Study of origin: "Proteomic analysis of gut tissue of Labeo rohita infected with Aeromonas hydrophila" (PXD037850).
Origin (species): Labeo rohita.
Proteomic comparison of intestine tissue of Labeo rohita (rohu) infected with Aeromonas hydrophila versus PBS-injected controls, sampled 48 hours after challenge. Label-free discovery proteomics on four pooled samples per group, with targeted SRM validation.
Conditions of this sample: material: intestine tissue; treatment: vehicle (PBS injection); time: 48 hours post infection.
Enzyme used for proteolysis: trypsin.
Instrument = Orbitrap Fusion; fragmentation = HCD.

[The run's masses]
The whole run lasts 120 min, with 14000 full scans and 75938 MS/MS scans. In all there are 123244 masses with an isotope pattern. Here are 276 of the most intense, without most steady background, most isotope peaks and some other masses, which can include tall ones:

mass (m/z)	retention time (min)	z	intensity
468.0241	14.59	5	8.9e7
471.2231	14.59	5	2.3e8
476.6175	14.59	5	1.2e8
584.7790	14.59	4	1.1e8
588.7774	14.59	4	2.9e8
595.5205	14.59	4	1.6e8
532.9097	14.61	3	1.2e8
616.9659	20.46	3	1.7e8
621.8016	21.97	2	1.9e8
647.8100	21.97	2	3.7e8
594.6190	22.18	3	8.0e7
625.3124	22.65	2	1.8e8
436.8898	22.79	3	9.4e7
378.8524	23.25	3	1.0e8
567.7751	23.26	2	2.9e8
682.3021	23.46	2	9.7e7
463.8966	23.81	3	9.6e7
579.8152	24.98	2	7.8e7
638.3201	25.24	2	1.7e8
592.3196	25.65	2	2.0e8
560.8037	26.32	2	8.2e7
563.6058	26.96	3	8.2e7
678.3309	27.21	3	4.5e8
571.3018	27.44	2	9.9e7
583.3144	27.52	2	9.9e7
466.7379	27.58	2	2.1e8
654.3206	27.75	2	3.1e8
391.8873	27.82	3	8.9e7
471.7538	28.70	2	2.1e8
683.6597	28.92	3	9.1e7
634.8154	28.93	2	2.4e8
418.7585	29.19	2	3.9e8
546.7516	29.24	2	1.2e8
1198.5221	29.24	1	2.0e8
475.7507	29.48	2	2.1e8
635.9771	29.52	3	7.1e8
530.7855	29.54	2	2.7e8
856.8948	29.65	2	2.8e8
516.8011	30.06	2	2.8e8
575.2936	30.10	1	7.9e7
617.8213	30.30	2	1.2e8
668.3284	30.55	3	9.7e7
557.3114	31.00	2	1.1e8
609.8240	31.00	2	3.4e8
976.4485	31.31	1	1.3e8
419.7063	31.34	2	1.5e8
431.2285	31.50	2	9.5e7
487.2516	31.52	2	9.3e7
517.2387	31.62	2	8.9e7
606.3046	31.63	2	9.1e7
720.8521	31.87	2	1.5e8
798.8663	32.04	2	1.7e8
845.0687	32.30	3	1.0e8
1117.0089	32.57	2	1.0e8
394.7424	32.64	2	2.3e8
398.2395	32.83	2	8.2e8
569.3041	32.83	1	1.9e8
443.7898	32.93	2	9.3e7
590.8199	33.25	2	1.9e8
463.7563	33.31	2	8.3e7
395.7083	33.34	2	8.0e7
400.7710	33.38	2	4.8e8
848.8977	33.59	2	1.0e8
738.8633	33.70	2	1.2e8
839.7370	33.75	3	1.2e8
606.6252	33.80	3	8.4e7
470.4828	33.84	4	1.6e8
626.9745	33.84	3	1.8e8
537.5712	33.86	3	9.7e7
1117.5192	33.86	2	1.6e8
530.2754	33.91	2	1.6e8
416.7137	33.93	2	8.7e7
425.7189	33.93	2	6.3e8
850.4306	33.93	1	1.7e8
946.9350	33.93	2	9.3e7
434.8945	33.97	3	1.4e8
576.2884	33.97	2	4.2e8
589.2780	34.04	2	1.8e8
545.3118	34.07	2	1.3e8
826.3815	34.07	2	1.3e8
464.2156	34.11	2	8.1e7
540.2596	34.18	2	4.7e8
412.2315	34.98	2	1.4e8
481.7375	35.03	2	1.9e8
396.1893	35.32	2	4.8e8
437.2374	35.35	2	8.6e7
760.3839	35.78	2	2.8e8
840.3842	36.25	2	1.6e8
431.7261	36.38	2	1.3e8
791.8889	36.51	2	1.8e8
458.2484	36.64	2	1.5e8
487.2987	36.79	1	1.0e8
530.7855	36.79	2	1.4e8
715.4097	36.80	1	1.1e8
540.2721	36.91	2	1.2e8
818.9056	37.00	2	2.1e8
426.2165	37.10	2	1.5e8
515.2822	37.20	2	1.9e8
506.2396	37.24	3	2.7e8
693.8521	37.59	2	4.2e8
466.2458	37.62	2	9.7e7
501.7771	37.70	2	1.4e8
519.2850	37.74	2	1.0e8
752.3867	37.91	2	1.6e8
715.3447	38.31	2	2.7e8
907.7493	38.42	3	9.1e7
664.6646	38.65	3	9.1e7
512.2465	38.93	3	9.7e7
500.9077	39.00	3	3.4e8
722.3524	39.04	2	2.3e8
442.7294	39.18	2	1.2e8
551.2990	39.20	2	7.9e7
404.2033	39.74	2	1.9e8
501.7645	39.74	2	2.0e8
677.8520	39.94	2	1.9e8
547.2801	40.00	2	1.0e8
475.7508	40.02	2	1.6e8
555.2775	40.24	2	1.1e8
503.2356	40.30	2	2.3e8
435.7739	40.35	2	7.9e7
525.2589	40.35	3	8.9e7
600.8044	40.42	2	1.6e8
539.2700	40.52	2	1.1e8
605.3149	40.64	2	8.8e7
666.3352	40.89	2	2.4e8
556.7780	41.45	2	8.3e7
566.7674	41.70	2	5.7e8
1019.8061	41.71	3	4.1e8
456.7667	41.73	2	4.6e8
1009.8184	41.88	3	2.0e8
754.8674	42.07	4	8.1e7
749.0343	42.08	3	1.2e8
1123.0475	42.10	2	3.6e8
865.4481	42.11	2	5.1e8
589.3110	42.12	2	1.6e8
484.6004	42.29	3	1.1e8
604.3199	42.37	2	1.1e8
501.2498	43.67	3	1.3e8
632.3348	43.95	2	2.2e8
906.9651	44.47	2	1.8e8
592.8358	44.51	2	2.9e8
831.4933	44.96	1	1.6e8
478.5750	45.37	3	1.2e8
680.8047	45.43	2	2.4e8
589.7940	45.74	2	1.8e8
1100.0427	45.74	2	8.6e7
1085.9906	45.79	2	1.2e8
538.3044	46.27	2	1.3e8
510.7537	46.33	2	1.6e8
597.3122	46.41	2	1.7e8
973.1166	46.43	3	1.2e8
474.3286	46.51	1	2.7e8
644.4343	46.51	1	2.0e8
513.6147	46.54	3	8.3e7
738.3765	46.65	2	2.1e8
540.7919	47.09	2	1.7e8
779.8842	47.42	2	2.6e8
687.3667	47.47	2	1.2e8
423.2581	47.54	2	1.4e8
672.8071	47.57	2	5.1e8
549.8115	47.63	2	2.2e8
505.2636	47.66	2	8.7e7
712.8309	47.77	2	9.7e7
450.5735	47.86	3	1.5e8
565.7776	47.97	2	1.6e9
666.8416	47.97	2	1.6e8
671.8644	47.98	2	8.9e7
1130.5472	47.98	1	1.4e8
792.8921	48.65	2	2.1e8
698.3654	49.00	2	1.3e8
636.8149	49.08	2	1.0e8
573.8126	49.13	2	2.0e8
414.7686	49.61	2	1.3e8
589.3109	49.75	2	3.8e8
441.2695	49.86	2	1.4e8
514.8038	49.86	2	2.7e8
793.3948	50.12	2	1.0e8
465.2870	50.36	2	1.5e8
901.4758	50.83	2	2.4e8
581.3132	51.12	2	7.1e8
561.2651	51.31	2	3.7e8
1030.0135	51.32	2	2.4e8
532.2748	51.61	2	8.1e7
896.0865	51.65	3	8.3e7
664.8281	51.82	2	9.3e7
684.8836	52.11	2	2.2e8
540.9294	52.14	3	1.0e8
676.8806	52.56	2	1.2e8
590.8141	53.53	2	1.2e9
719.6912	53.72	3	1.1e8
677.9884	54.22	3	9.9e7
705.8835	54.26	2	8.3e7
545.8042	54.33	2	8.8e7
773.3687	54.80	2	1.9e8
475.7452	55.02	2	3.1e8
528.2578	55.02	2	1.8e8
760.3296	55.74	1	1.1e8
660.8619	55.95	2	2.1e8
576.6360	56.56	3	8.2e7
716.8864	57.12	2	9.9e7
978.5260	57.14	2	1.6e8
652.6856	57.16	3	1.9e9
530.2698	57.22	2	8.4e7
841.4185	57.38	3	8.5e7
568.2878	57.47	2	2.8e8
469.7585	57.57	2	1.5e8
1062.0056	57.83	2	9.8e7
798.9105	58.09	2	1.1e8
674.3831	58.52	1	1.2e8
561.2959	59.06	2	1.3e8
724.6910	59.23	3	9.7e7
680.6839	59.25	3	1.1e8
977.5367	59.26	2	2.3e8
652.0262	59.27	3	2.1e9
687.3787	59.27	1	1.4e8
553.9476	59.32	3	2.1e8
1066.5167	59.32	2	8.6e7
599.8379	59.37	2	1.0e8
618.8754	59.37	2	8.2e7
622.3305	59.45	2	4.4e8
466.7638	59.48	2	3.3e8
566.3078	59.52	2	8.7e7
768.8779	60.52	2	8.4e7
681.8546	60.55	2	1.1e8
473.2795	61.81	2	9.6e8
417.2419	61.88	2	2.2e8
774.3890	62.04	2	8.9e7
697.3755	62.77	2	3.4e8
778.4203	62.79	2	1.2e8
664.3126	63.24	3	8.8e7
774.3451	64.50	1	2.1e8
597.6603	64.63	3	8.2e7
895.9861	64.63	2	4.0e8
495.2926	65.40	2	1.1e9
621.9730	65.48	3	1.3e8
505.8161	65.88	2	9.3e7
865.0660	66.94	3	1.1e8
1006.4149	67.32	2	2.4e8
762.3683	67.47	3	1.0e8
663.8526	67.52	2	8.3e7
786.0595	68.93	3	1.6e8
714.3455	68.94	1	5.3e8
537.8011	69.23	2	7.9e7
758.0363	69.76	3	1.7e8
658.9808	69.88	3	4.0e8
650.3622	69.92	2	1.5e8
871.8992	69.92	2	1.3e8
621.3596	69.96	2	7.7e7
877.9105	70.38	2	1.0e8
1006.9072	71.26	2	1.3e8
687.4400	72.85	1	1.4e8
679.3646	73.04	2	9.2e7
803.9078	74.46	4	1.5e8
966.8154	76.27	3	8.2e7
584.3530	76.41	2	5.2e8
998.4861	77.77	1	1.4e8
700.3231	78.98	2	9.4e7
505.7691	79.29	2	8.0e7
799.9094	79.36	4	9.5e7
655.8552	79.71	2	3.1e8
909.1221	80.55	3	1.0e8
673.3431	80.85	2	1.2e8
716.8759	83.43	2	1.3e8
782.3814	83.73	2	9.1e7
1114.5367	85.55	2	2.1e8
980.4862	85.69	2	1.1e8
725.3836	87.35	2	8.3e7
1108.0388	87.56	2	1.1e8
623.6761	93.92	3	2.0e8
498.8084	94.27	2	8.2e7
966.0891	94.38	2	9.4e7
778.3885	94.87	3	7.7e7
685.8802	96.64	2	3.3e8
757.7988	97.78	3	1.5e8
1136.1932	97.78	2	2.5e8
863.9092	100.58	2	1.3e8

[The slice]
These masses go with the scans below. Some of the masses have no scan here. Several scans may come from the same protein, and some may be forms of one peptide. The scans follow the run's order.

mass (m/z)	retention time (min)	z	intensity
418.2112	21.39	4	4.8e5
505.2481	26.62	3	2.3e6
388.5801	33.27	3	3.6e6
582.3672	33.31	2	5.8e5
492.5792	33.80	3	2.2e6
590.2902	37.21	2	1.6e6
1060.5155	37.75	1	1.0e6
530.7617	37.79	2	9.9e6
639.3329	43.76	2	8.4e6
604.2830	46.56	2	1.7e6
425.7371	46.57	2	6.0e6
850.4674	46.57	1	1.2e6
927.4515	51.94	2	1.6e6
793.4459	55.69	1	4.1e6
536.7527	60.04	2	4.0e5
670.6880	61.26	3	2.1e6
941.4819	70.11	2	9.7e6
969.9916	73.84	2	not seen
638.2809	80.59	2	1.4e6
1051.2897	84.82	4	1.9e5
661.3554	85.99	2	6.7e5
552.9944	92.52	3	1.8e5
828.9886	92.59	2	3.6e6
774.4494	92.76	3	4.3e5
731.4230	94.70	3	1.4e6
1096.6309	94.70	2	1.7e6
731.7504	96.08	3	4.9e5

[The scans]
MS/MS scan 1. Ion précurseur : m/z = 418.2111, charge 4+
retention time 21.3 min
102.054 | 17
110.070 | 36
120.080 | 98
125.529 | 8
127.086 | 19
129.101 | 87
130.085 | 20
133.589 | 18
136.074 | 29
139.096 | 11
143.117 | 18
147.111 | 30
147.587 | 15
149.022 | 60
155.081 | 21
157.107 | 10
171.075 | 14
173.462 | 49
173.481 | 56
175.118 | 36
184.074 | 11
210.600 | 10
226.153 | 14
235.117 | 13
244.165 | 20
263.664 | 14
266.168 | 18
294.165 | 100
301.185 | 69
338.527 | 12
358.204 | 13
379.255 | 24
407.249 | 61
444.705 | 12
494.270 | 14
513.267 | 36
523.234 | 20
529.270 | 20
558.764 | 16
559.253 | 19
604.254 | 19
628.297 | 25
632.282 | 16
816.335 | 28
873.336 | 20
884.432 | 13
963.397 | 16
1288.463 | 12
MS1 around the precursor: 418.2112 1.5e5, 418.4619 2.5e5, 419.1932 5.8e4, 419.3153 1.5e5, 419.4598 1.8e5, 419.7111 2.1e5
What each peak is:
147.111,y1
244.165,y2
301.185,y3
513.267,y5
628.297,y6
523.234,y9^2
558.764,y10^2
632.282,y11^2
294.165,b2
147.587,b2^2
407.249,b3
129.101,y1-18
130.085,y1-17
226.153,y2-18
266.168,a2
379.255,a3
127.086,int(GP-28)
155.081,int(GP)
110.070,imm H
120.080,imm F
Best hit: RHIFATC[Carbamidomethyl]RDPDGPK - near certain

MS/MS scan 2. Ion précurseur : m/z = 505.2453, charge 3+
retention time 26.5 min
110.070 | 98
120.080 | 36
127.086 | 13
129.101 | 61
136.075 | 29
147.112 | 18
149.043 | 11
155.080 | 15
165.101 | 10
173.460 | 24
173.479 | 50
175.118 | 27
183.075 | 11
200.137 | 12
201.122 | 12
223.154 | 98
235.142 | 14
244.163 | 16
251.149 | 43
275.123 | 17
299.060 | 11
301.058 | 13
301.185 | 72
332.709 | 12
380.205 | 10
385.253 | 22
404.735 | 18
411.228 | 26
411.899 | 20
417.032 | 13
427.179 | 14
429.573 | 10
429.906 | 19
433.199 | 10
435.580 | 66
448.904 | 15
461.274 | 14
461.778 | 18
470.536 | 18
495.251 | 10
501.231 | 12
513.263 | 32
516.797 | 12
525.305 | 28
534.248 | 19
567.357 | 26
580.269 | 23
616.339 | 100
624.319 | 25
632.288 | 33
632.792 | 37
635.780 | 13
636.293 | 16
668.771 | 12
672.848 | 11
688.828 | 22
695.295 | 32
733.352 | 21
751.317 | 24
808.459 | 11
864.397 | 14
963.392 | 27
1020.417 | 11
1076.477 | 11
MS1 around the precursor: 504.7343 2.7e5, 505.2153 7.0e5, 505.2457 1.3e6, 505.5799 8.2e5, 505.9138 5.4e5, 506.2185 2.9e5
Compared with scan 1, this peptide measures about 156.10 Da lighter. Recurring here: that scan's y1, y2, y3, y5 and y11^2. Moved by the same mass: scan 1's b3 to 251.149 (b2 here).
What each peak is:
147.112,y1
244.163,y2
301.185,y3
513.263,y5
632.288,y11^2
688.828,y12^2
251.149,b2
501.231,b8^2
635.780,b11^2
129.101,y1-18
495.251,y5-18
380.205,b3-18
223.154,a2
110.070,imm H
120.080,imm F
632.792,y11^2+i
Best hit: HIFATC[Carbamidomethyl]RDPDGPK - near certain

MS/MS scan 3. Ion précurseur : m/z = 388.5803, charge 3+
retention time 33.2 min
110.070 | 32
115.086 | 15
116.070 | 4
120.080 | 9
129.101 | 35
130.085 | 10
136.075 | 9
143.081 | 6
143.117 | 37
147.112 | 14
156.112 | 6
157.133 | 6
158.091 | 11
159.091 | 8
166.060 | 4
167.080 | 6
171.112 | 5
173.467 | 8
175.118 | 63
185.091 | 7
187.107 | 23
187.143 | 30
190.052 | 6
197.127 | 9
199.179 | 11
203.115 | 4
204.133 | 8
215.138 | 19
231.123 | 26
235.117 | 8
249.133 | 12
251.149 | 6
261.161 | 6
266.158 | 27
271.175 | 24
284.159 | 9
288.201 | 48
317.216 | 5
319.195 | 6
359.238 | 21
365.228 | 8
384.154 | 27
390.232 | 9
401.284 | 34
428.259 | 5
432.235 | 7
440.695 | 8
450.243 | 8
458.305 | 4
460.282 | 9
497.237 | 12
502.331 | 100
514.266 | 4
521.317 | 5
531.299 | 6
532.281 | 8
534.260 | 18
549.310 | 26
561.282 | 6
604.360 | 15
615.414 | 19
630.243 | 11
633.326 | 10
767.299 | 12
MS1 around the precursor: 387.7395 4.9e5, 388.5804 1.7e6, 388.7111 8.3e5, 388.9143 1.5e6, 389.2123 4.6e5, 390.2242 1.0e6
What each peak is:
175.118,y1
288.201,y2
401.284,y3
502.331,y4
615.414,y5
266.158,b2
450.243,b4
549.310,b5
158.091,y1-17
271.175,y2-17
249.133,b2-17
432.235,b4-18
531.299,b5-18
532.281,b5-17
521.317,a5
167.080,int(PS-18)
185.091,int(PS)
187.107,int(SV)
187.143,int(IT-28)
197.127,int(IT-18)
215.138,int(IT)
235.117,int(HP)
284.159,int(PSV)
110.070,imm H
Best hit: KHPSVITIIR - near certain

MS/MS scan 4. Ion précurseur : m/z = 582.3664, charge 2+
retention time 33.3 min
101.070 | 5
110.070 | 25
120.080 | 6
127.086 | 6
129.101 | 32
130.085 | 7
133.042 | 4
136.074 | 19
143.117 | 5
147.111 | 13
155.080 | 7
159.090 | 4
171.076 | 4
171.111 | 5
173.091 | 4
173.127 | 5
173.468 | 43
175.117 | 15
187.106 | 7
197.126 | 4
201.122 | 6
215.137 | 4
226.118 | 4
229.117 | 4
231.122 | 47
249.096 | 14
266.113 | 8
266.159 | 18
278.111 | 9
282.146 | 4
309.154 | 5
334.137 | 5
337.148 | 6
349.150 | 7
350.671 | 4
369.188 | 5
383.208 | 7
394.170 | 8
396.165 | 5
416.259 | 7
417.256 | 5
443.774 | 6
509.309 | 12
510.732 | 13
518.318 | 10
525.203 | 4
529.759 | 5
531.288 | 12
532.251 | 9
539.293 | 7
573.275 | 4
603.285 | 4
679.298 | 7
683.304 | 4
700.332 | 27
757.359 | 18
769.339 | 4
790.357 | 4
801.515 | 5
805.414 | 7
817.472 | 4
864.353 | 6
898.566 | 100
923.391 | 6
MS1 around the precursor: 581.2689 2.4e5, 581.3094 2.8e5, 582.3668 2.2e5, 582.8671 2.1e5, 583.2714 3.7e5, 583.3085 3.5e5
What each peak is:
175.117,y1
801.515,y7
898.566,y8
518.318,y9^2
266.159,b2
509.309,y9-18^2
110.070,imm H
Best hit: KHPSVITIIR - very likely

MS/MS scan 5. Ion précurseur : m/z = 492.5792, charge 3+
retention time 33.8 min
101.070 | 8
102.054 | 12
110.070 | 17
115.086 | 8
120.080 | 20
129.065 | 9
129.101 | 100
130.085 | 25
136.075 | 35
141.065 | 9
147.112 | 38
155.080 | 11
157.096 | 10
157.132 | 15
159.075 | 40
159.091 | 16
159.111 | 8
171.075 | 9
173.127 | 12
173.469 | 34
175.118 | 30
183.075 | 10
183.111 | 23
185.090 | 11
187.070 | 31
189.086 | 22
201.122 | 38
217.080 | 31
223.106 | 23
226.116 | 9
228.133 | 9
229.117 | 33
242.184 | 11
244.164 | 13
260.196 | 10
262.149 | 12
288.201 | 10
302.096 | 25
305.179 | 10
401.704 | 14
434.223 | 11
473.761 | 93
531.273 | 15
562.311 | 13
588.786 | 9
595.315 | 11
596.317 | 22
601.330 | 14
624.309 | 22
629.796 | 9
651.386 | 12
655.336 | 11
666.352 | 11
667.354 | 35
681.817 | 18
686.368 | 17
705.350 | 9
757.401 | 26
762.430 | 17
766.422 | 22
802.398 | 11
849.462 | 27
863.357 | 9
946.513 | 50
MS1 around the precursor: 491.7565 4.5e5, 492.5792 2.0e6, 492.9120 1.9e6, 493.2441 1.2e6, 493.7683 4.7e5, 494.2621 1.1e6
What each peak is:
147.112,y1
305.179,y3
434.223,y4
562.311,y5
762.430,y7
849.462,y8
946.513,y9
473.761,y9^2
531.273,y10^2
588.786,y11^2
624.309,y12^2
681.817,y13^2
229.117,b2
129.101,y1-18
130.085,y1-17
201.122,a2
302.096,int(DAD)
102.054,imm E
Best hit: LDADDPSSIKESAK - near certain

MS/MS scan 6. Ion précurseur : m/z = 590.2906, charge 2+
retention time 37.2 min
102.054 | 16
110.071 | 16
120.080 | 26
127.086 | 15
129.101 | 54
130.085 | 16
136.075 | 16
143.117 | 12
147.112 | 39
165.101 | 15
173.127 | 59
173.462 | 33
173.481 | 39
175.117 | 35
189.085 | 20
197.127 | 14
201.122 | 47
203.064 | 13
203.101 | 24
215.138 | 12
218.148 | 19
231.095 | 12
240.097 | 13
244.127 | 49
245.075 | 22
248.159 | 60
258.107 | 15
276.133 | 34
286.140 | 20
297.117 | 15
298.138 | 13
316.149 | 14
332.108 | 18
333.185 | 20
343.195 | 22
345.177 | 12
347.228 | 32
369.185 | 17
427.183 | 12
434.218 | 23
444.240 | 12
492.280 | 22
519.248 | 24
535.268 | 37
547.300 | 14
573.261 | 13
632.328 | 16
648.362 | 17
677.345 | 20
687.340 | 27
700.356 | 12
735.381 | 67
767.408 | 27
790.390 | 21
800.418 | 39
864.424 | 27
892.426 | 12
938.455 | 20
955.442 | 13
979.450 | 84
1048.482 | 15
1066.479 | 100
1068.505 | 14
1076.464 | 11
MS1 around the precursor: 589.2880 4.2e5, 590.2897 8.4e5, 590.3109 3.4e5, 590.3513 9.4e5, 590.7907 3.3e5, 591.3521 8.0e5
What each peak is:
147.112,y1
218.148,y2
434.218,y4
535.268,y5
735.381,y7
864.424,y8
979.450,y9
1066.479,y10
201.122,b2
316.149,b3
129.101,y1-18
130.085,y1-17
1048.482,y10-18
298.138,b3-18
427.183,b4-18
173.127,a2
332.108,int(SDE)
102.054,imm E
Best hit: LSDESLTSEAK - near certain

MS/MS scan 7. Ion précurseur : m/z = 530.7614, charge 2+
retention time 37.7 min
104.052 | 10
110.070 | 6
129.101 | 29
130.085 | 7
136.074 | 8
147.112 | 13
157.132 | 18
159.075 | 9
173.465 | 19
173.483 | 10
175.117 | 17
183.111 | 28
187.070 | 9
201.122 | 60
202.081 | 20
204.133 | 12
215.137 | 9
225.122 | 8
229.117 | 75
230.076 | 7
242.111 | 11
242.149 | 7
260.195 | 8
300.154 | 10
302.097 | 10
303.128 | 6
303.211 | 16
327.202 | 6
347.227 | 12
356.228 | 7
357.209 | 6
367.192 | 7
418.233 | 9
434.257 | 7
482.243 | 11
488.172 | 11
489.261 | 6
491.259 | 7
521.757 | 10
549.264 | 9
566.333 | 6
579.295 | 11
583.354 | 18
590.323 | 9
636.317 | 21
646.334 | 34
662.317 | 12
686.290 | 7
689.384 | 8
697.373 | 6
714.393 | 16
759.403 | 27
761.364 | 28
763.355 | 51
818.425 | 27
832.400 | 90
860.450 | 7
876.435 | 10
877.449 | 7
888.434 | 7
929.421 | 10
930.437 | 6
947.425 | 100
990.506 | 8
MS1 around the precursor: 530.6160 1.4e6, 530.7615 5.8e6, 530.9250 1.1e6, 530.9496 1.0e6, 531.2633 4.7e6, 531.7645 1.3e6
Relative to scan 5, this peptide measures about 415.21 Da lighter. The peaks in common include that scan's b2 and y1. Moved by the same mass: scan 5's y7 to 347.227 (y3 here), y8 to 434.257 (y4 here).
What each peak is:
147.112,y1
260.195,y2
347.227,y3
434.257,y4
646.334,y6
761.364,y7
832.400,y8
947.425,y9
229.117,b2
300.154,b3
129.101,y1-18
130.085,y1-17
929.421,y9-18
201.122,a2
521.757,parent-18^2
159.075,int(DA-28)
187.070,int(DA)
302.097,int(DAD)
Best hit: LDADDPSSIK - near certain
Looks chimeric with: SNTPIMVDGK, 2+, precursor 531.27. Ions: b2 202.081, y2 204.133, b3 303.128, y5 549.264, y7 759.403, y8 860.450

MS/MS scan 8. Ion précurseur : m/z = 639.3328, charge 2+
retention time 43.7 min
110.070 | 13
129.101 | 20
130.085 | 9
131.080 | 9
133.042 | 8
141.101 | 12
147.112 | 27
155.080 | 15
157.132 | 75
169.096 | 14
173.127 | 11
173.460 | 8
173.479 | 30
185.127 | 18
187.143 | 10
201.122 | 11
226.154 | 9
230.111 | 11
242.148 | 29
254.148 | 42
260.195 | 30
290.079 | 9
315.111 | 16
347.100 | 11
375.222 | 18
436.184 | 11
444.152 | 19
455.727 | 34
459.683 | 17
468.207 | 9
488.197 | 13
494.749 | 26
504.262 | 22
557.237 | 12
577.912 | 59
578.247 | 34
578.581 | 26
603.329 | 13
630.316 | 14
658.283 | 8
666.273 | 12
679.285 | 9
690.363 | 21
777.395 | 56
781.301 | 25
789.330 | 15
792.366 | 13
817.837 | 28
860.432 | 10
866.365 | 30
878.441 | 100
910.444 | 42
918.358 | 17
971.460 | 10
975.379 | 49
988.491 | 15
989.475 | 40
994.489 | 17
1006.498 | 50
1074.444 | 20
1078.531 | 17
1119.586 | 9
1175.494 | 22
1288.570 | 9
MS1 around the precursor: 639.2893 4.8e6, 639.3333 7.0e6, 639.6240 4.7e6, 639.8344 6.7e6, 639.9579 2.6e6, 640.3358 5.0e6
What each peak is:
147.112,y1
260.195,y2
375.222,y3
504.262,y4
603.329,y5
690.363,y6
777.395,y7
878.441,y8
1006.498,y9
1119.586,y10
129.101,y1-18
130.085,y1-17
860.432,y8-18
988.491,y9-18
989.475,y9-17
494.749,y9-18^2
254.148,b3-18
131.080,a2
Best hit: GTIQTSSVEDLK - near certain

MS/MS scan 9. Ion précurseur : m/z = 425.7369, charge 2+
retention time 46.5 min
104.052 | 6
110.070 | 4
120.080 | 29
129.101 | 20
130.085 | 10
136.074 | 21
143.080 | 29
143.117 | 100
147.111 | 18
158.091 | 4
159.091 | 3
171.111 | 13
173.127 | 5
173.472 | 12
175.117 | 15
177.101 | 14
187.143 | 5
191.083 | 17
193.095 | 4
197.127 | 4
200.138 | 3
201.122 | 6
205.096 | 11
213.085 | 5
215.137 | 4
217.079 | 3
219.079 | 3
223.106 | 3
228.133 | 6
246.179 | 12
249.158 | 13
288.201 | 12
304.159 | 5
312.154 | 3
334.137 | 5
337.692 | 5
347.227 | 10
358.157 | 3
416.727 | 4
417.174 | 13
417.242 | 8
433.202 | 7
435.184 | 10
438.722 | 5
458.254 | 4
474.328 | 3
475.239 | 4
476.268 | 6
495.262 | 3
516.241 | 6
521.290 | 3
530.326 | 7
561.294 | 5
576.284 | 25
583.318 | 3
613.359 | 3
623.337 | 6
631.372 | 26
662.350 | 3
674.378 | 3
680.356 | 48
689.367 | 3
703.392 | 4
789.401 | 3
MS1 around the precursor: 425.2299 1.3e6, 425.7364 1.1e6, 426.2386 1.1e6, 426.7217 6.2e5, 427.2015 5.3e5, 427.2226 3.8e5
What each peak is:
147.111,y1
246.179,y2
347.227,y3
476.268,y4
623.337,y5
680.356,y6
171.111,b2
228.133,b3
129.101,y1-18
130.085,y1-17
458.254,y4-18
662.350,y6-18
143.117,a2
200.138,a3
416.727,parent-18^2
173.127,int(TV-28)
177.101,int(GF-28)
201.122,int(TV)
205.096,int(GF)
334.137,int(GFE)
435.184,int(GFET)
120.080,imm F
Best hit: GLGFETVK - near certain

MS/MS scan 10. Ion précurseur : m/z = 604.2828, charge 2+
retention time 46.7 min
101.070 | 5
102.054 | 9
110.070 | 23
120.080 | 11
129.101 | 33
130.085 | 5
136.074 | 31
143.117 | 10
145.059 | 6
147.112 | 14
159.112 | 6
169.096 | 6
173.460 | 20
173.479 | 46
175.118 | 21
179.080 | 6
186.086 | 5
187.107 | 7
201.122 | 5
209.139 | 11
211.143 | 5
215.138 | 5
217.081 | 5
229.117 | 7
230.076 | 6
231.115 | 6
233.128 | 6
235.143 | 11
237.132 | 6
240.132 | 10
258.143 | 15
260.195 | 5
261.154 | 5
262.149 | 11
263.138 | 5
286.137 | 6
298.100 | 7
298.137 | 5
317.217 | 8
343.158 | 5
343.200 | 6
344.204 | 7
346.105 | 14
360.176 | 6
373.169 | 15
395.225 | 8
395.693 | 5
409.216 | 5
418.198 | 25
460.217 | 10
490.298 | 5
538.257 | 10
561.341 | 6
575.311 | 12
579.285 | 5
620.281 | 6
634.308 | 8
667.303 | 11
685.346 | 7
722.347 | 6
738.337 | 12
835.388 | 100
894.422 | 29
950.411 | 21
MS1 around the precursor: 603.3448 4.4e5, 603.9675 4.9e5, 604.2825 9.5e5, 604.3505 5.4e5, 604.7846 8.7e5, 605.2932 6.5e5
What each peak is:
175.118,y1
409.216,y3
538.257,y4
667.303,y5
738.337,y6
835.388,y7
418.198,y7^2
950.411,y8
145.059,b2
258.143,b3
373.169,b4
240.132,b3-18
286.137,int(GLD)
298.137,int(PAE)
102.054,imm E
136.074,imm Y
Best hit: SGLDPAEEYAR - near certain

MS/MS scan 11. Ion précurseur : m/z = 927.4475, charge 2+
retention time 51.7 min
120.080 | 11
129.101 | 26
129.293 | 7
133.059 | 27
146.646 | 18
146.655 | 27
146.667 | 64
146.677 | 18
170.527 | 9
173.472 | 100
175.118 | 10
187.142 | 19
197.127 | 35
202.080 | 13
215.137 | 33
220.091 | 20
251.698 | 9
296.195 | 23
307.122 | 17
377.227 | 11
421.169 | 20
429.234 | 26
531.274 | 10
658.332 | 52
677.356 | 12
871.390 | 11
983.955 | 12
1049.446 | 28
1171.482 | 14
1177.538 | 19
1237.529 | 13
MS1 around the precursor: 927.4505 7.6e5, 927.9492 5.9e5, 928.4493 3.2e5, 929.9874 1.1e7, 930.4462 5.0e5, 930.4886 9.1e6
What each peak is:
133.059,y1
220.091,y2
307.122,y3
421.169,y4
1049.446,y10
1177.538,y11
215.137,b2
429.234,b4
677.356,b6
202.080,y2-18
197.127,b2-18
296.195,b3-18
658.332,b12-17^2
187.142,a2
120.080,imm F
Best hit: ITVDFTKPTSNQTNSSN - near certain

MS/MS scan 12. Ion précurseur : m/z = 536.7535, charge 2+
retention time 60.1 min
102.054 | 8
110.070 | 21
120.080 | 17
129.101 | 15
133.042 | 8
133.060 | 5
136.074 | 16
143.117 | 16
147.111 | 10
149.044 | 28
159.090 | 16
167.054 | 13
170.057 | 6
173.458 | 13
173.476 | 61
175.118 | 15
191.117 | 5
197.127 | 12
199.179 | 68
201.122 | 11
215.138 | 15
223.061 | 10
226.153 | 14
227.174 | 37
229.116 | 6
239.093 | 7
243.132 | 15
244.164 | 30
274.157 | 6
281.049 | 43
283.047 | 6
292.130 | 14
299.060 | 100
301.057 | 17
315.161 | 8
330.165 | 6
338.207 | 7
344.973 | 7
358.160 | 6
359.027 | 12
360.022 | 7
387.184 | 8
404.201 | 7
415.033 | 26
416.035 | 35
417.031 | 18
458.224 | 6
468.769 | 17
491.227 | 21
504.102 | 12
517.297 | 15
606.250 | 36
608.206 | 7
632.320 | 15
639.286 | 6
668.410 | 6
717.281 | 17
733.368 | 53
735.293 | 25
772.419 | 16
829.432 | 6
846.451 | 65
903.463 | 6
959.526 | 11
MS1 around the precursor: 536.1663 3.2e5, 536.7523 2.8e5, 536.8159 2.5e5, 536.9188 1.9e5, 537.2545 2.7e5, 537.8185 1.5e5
What each peak is:
147.111,y1
244.164,y2
491.227,y4
606.250,y5
735.293,y6
338.207,b3
129.101,y1-18
226.153,y2-18
717.281,y6-18
197.127,a2
102.054,imm E
133.042,imm C(cam)
Best hit: [Gln->pyro-Glu]-QLLEDSC[Carbamidomethyl]PK - very likely
Looks chimeric with: LLITDLQEK, 2+, precursor 536.82. Ions: b2 227.174, y4 517.297, y5 632.320, y6 733.368, y7 846.451

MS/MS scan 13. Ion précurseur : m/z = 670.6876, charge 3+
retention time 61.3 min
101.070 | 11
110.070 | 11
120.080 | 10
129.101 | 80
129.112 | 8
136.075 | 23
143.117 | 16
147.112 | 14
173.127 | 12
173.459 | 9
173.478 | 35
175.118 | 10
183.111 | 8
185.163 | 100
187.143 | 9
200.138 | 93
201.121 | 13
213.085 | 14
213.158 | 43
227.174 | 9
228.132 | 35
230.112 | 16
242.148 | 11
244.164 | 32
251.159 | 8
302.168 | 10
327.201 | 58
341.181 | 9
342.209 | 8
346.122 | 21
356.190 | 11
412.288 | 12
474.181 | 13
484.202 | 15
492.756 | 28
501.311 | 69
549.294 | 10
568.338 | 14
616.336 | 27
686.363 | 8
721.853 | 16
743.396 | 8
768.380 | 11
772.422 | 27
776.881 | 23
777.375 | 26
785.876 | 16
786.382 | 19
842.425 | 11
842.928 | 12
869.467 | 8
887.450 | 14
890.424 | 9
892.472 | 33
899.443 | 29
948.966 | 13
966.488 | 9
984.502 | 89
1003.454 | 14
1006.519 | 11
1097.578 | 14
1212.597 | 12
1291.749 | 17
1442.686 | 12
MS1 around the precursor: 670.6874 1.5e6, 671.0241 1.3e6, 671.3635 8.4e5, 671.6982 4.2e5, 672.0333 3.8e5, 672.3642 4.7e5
What each peak is:
147.112,y1
501.311,y4
251.159,y4^2
616.336,y5
772.422,y7
887.450,y8
984.502,y9
492.756,y9^2
1097.578,y10
549.294,y10^2
1212.597,y11
1442.686,y13
721.853,y13^2
785.876,y14^2
842.425,y15^2
899.443,y16^2
948.966,y17^2
213.158,b2
327.201,b3
568.338,b5
129.101,y1-18
966.488,y9-18
776.881,y14-18^2
777.375,y14-17^2
890.424,y16-18^2
185.163,a2
200.138,int(NI-28)
213.085,int(PD)
228.132,int(NI)
230.112,int(QT)
242.148,int(IQ)
346.122,int(TED)
356.190,int(NIQ)
474.181,int(QTED)
484.202,int(PDGVD)
101.070,imm Q
129.112,imm R
786.382,y14^2+i
842.928,y15^2+i
Best hit: LVNIQTEDLPDGVDPTRK - near certain

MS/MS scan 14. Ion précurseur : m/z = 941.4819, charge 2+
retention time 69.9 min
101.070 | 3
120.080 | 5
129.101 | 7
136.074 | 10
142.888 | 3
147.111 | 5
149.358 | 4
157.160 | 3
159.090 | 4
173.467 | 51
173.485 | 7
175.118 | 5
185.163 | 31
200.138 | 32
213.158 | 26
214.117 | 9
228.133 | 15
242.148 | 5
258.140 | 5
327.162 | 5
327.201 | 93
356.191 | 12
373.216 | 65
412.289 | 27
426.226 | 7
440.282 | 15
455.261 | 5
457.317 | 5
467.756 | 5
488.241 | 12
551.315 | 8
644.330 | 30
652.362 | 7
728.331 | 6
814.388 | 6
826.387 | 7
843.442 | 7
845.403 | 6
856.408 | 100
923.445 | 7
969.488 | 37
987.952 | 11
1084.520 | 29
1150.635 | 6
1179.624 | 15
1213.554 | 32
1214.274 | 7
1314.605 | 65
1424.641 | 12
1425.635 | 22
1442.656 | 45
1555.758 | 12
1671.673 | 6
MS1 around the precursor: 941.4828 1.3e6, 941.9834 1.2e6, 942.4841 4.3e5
Against scan 13, this peptide measures about 128.09 Da lighter. The peaks in common include that scan's b2 and b3. Shifted by that mass: scan 13's y4 to 373.216 (y3 here), y5 to 488.241 (y4 here), y7 to 644.330 (y6 here), y9 to 856.408 (y8 here), y10 to 969.488 (y9 here).
What each peak is:
175.118,y1
373.216,y3
488.241,y4
644.330,y6
856.408,y8
969.488,y9
1084.520,y10
1213.554,y11
1314.605,y12
1442.656,y13
1555.758,y14
213.158,b2
327.201,b3
440.282,b4
356.191,y3-17
1424.641,y13-18
1425.635,y13-17
826.387,y15-18^2
551.315,b5-17
652.362,b6-17
185.163,a2
412.289,a4
200.138,int(NI-28)
214.117,int(VN)
228.133,int(NI)
242.148,int(IQ)
101.070,imm Q
Best hit: LVNIQTEDLPDGVDPTR - near certain

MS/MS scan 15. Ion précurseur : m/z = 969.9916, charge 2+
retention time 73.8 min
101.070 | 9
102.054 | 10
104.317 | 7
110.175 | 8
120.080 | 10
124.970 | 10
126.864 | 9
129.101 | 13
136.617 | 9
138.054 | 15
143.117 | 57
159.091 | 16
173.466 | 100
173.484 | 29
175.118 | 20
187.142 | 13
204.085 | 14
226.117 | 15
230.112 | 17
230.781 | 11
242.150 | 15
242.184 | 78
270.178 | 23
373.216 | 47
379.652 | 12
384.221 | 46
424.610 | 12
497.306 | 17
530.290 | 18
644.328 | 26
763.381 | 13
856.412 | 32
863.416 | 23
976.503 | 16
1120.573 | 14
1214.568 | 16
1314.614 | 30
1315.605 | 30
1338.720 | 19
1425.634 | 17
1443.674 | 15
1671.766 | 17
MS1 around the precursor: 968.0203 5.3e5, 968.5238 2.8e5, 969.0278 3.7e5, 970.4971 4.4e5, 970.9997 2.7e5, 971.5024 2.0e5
Relative to scan 14, this peptide measures about 57.02 Da heavier. The peaks in common include that scan's y1, y3, y6, y8 and y12. Shifted by that mass: scan 14's b2 to 270.178, b3 to 384.221, b4 to 497.306.
What each peak is:
175.118,y1
373.216,y3
644.328,y6
856.412,y8
1314.614,y12
270.178,b2
384.221,b3
497.306,b4
1425.634,y13-17
143.117,a1
242.184,a2
230.112,int(QT)
242.150,int(IQ)
101.070,imm Q
102.054,imm E
Best hit: [Carbamidomethyl]-LVNIQTEDLPDGVDPTR - likely

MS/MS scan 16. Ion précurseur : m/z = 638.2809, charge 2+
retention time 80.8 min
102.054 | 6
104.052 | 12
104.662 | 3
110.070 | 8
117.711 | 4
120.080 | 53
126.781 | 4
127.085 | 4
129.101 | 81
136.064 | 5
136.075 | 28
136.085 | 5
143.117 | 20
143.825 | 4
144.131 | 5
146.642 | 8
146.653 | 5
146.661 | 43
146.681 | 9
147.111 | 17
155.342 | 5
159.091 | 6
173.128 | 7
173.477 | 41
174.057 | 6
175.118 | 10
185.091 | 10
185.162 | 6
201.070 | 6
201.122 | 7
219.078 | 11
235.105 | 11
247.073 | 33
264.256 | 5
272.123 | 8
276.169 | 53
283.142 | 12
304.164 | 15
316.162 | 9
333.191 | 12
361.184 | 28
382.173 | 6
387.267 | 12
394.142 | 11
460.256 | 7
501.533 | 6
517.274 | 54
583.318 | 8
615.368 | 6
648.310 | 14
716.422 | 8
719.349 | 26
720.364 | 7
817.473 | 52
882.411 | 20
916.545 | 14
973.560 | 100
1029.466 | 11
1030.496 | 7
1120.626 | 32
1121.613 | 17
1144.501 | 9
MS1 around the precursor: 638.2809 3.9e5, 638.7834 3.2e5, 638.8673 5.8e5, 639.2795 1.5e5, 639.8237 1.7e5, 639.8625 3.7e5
What each peak is:
147.111,y1
333.191,y2
517.274,y4
648.310,y5
719.349,y6
882.411,y7
1029.466,y8
1144.501,y9
247.073,b2
394.142,b3
129.101,y1-18
316.162,y2-17
219.078,a2
382.173,int(FYA)
104.052,imm M
120.080,imm F
136.075,imm Y
159.091,imm W
Best hit: MDFYAMPSWK - near certain

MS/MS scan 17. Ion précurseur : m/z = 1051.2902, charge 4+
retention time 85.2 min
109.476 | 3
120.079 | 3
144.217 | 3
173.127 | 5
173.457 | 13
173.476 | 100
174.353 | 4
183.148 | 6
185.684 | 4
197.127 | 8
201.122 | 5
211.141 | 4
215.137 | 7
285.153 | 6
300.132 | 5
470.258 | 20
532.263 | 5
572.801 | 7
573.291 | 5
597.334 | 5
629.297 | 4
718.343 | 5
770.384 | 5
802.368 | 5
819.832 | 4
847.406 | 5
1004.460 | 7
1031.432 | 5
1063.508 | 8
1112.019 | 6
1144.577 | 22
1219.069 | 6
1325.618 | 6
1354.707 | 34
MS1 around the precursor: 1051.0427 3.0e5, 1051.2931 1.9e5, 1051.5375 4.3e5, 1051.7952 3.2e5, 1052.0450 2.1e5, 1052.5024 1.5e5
What each peak is:
470.258,y4
847.406,y7
1144.577,y10
572.801,y10^2
1354.707,y12
215.137,b2
197.127,b2-18
285.153,int(QVG)
120.079,imm F
Best hit: ITVDFTKPTSNQTNSSNSTQVGQVVNVPLPVTETFPPEK via the M+1 peak - toss-up

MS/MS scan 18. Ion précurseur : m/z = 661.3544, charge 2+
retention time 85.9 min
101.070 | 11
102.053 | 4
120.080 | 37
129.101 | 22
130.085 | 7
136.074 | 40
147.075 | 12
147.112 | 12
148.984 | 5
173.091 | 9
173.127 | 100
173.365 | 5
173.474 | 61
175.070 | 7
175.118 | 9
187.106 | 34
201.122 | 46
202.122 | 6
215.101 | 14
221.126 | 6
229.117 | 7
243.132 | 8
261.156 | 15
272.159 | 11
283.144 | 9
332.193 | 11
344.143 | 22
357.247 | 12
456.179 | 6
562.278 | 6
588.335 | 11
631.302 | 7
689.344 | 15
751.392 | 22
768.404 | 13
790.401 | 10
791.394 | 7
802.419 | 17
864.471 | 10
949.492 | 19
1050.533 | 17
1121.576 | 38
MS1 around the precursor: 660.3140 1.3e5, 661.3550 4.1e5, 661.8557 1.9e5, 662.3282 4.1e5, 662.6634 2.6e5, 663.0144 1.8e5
What each peak is:
147.112,y1
261.156,y2
332.193,y3
689.344,y6
802.419,y7
949.492,y8
1050.533,y9
1121.576,y10
201.122,b2
272.159,b3
129.101,y1-18
130.085,y1-17
173.127,a2
173.091,int(AT)
229.117,int(DL)
243.132,int(LE)
102.053,imm E
120.080,imm F
Best hit: TVATFLEDLANK - near certain

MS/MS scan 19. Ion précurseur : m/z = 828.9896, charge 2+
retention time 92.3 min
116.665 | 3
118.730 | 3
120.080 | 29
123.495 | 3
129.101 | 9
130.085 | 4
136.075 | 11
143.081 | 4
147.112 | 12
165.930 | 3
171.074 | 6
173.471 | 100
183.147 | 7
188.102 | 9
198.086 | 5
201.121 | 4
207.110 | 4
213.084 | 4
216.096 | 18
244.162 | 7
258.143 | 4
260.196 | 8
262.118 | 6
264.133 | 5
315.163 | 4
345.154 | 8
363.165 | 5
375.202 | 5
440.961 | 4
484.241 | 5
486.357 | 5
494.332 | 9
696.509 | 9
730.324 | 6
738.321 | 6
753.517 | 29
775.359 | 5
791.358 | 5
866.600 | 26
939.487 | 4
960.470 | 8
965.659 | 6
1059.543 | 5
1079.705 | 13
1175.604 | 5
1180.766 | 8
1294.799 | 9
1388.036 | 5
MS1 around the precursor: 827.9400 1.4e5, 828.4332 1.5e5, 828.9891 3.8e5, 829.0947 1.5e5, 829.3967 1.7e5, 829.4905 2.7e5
What each peak is:
147.112,y1
260.196,y2
486.357,y4
696.509,y6
753.517,y7
866.600,y8
965.659,y9
1079.705,y10
1180.766,y11
1294.799,y12
216.096,b2
363.165,b3
791.358,b7
129.101,y1-18
130.085,y1-17
198.086,b2-18
345.154,b3-18
188.102,a2
262.118,int(FN)
315.163,int(TNV)
120.080,imm F
Best hit: NTFNTNVIGPLLIIK - near certain

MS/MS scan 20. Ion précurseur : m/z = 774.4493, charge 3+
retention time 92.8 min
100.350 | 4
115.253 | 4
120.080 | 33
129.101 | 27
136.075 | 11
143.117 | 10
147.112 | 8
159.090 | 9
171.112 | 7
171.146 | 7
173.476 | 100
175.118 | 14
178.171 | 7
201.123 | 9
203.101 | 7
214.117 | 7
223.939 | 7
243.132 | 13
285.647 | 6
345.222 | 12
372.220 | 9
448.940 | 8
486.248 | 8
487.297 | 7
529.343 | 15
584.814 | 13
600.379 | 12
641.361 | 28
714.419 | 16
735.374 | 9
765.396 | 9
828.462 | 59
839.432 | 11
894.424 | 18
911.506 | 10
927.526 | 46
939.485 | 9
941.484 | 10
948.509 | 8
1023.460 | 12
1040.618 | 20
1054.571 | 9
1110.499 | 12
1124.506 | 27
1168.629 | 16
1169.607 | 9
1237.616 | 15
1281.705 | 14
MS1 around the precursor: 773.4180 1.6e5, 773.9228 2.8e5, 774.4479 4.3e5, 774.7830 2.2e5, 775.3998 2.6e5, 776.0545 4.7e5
What each peak is:
175.118,y1
345.222,y3
529.343,y5
600.379,y6
714.419,y7
828.462,y8
927.526,y9
1040.618,y10
372.220,b4
941.484,b10
1054.571,b11
1168.629,b12
584.814,b12^2
1281.705,b13
641.361,b13^2
Best hit: KVGSLLGNN[Deamidated]GLNLLVNNAAIVAR - likely / KVGSLLGN[Deamidated]NGLNLLVNNAAIVAR - long shot
Localization is not certain.

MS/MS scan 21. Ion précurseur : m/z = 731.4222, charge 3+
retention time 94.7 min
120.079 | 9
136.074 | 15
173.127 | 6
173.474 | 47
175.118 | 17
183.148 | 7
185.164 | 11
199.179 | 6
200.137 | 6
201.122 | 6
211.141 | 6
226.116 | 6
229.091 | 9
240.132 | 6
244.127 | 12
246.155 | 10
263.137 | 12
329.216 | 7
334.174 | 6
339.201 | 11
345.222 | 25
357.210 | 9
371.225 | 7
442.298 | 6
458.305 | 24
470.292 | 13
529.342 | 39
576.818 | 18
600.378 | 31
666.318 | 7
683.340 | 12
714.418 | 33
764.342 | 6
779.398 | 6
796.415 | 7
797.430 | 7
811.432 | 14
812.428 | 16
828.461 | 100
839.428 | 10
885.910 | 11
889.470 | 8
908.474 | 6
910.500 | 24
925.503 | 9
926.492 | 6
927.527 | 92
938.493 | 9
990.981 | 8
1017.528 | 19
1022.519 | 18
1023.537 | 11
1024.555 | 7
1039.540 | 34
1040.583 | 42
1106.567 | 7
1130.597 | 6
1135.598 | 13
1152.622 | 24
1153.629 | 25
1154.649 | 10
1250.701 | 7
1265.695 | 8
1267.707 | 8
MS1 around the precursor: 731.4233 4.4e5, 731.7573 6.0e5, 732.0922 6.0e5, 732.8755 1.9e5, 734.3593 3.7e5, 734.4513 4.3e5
What each peak is:
175.118,y1
246.155,y2
345.222,y3
458.305,y4
529.342,y5
600.378,y6
714.418,y7
828.461,y8
927.527,y9
244.127,b3
357.210,b4
470.292,b5
812.428,b9
925.503,b10
1039.540,b11
1152.622,b12
811.432,y8-17
910.500,y9-17
1250.701,y12-17
226.116,b3-18
339.201,b4-18
908.474,b10-17
1022.519,b11-17
1135.598,b12-17
329.216,a4
442.298,a5
173.127,int(SL-28)
201.122,int(SL)
229.091,int(NN)
371.225,int(GSLL)
1153.629,b12+i
Best hit: VGSLLGNNGLNLLVNNAAIVAR - near certain

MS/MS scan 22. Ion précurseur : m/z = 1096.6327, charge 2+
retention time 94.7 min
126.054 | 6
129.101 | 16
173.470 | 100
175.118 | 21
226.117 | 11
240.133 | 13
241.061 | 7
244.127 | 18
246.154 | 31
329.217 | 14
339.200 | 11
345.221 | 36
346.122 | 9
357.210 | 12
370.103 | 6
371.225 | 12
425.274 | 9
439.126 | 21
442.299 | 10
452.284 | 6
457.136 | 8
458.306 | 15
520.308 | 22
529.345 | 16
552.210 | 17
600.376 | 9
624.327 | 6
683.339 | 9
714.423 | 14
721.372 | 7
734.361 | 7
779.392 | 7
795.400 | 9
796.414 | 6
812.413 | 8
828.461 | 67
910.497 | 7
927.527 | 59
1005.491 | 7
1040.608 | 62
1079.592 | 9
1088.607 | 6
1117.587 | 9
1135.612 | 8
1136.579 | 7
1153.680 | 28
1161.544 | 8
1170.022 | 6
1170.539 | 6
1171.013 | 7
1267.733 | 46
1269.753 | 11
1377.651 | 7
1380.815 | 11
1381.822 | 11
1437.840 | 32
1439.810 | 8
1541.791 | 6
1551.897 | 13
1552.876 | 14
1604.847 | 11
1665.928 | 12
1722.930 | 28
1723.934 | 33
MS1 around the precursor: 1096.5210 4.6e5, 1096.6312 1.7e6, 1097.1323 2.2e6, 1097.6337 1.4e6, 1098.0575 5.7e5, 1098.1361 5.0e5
Same neutral mass as scan 21, at another charge and at about the same time. Recurring here: scan 21's y2, y3, y4, y5, y6, y7, y8 and y9.
What each peak is:
175.118,y1
246.154,y2
345.221,y3
458.306,y4
529.345,y5
600.376,y6
714.423,y7
828.461,y8
927.527,y9
1040.608,y10
1153.680,y11
1267.733,y12
1380.815,y13
1437.840,y14
1551.897,y15
1665.928,y16
1722.930,y17
244.127,b3
357.210,b4
812.413,b9
910.497,y9-17
226.117,b3-18
339.200,b4-18
452.284,b5-18
624.327,b7-17
795.400,b9-17
1135.612,b12-17
129.101,a2
329.217,a4
371.225,int(GSLL)
1381.822,y13+i
1723.934,y17+i
Best hit: VGSLLGNNGLNLLVNNAAIVAR - near certain

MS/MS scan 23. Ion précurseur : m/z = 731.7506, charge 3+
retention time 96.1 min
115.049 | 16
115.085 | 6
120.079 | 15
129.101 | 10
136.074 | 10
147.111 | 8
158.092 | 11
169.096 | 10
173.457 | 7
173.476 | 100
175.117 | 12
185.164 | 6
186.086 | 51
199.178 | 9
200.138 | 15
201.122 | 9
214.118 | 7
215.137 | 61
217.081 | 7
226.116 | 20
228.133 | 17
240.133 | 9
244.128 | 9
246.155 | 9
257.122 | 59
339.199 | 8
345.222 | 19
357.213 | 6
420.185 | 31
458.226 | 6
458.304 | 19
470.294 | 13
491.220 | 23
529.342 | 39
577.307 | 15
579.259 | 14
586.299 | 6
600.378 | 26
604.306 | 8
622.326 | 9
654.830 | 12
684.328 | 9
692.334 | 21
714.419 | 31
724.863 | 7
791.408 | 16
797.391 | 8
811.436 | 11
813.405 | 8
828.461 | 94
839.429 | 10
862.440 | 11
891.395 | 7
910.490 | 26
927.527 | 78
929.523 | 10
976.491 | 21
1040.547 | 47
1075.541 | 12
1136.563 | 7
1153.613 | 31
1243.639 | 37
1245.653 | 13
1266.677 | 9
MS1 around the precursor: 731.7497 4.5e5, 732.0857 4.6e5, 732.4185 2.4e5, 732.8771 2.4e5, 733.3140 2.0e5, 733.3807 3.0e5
Compared with scan 22, this peptide measures about 0.98 Da heavier. Recurring here: that scan's y2, y3, y4, y5, y6, y7, y8 and y9. Moved by the same mass: that scan's b9 to 813.405.
What each peak is:
175.117,y1
246.155,y2
345.222,y3
458.304,y4
529.342,y5
600.378,y6
714.419,y7
828.461,y8
927.527,y9
244.128,b3
357.213,b4
470.294,b5
813.405,b9
1153.613,b12
158.092,y1-17
811.436,y8-17
910.490,y18-17^2
226.116,b3-18
339.199,b4-18
129.101,a2
186.086,int(NA)
200.138,int(LN-28)
201.122,int(SL)
214.118,int(VN)
228.133,int(LN)
257.122,int(NAA)
Best hit: VGSLLGNN[Deamidated]GLNLLVNNAAIVAR - likely / VGSLLGN[Deamidated]NGLNLLVNNAAIVAR - long shot
Localization is not certain.

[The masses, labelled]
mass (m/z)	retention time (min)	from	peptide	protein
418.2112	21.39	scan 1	RHIFATC[Carbamidomethyl]RDPDGPK	C-factor-like protein (A0A498LEY8)
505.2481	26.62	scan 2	HIFATC[Carbamidomethyl]RDPDGPK	C-factor-like protein (A0A498LEY8)
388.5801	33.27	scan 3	KHPSVITIIR	C-factor-like protein (A0A498LEY8)
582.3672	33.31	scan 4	KHPSVITIIR	C-factor-like protein (A0A498LEY8)
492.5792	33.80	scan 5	LDADDPSSIKESAK	C-factor-like protein (A0A498LEY8)
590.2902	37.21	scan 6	LSDESLTSEAK	Thimet oligopeptidase (A0A498LQ71)
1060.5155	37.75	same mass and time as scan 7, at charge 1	LDADDPSSIK	C-factor-like protein (A0A498LEY8)
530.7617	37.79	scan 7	LDADDPSSIK	C-factor-like protein (A0A498LEY8)
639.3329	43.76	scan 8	GTIQTSSVEDLK	C-factor-like protein (A0A498LEY8)
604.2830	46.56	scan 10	SGLDPAEEYAR	Thimet oligopeptidase (A0A498LQ71)
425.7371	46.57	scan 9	GLGFETVK	C-factor-like protein (A0A498LEY8)
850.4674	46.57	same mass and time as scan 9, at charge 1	GLGFETVK	C-factor-like protein (A0A498LEY8)
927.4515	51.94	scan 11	ITVDFTKPTSNQTNSSN	Villin-1 (A0A498N8P2)
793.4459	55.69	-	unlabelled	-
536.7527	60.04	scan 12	[Gln->pyro-Glu]-QLLEDSC[Carbamidomethyl]PK	C-factor-like protein (A0A498LEY8)
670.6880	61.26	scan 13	LVNIQTEDLPDGVDPTRK	Villin-1 (A0A498N8P2)
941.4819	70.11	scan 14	LVNIQTEDLPDGVDPTR	Villin-1 (A0A498N8P2)
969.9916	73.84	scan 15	[Carbamidomethyl]-LVNIQTEDLPDGVDPTR (uncertain)	Villin-1 (A0A498N8P2), if the peptide is right
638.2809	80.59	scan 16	MDFYAMPSWK	Villin-1 (A0A498N8P2)
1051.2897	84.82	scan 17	ITVDFTKPTSNQTNSSNSTQVGQVVNVPLPVTETFPPEK via the M+1 peak (uncertain)	Villin-1 (A0A498N8P2), if the peptide is right
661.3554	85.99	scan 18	TVATFLEDLANK	Thimet oligopeptidase (A0A498LQ71)
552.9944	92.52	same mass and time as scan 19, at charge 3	NTFNTNVIGPLLIIK	C-factor-like protein (A0A498LEY8)
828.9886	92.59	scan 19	NTFNTNVIGPLLIIK	C-factor-like protein (A0A498LEY8)
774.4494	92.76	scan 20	KVGSLLGNN[Deamidated]GLNLLVNNAAIVAR (site uncertain)	C-factor-like protein (A0A498LEY8)
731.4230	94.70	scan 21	VGSLLGNNGLNLLVNNAAIVAR	C-factor-like protein (A0A498LEY8)
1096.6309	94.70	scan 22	VGSLLGNNGLNLLVNNAAIVAR	C-factor-like protein (A0A498LEY8)
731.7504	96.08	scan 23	VGSLLGNN[Deamidated]GLNLLVNNAAIVAR (site uncertain)	C-factor-like protein (A0A498LEY8)

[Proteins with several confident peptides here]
- Scans 1, 2, 3, 4, 5, 7, 8, 9, 12, 19, 20, 21, 22 and 23: 11 peptides of C-factor-like protein (ROHU_034259, A0A498LEY8). These scans cover residues 57-103, 317-330, 528-544 and 615-641 of its 1366 residues.
- Scans 6, 10 and 18: 3 peptides of Thimet oligopeptidase (ROHU_014246, A0A498LQ71). These scans cover residues 126-136, 287-298 and 565-575 of its 686 residues.
- Scans 11, 13, 14 and 16: 4 peptides of Villin-1 (ROHU_036546, A0A498N8P2). These scans cover residues 1383-1399, 1422-1439 and 1457-1466 of its 1477 residues. Scans 15 and 17 may belong here too.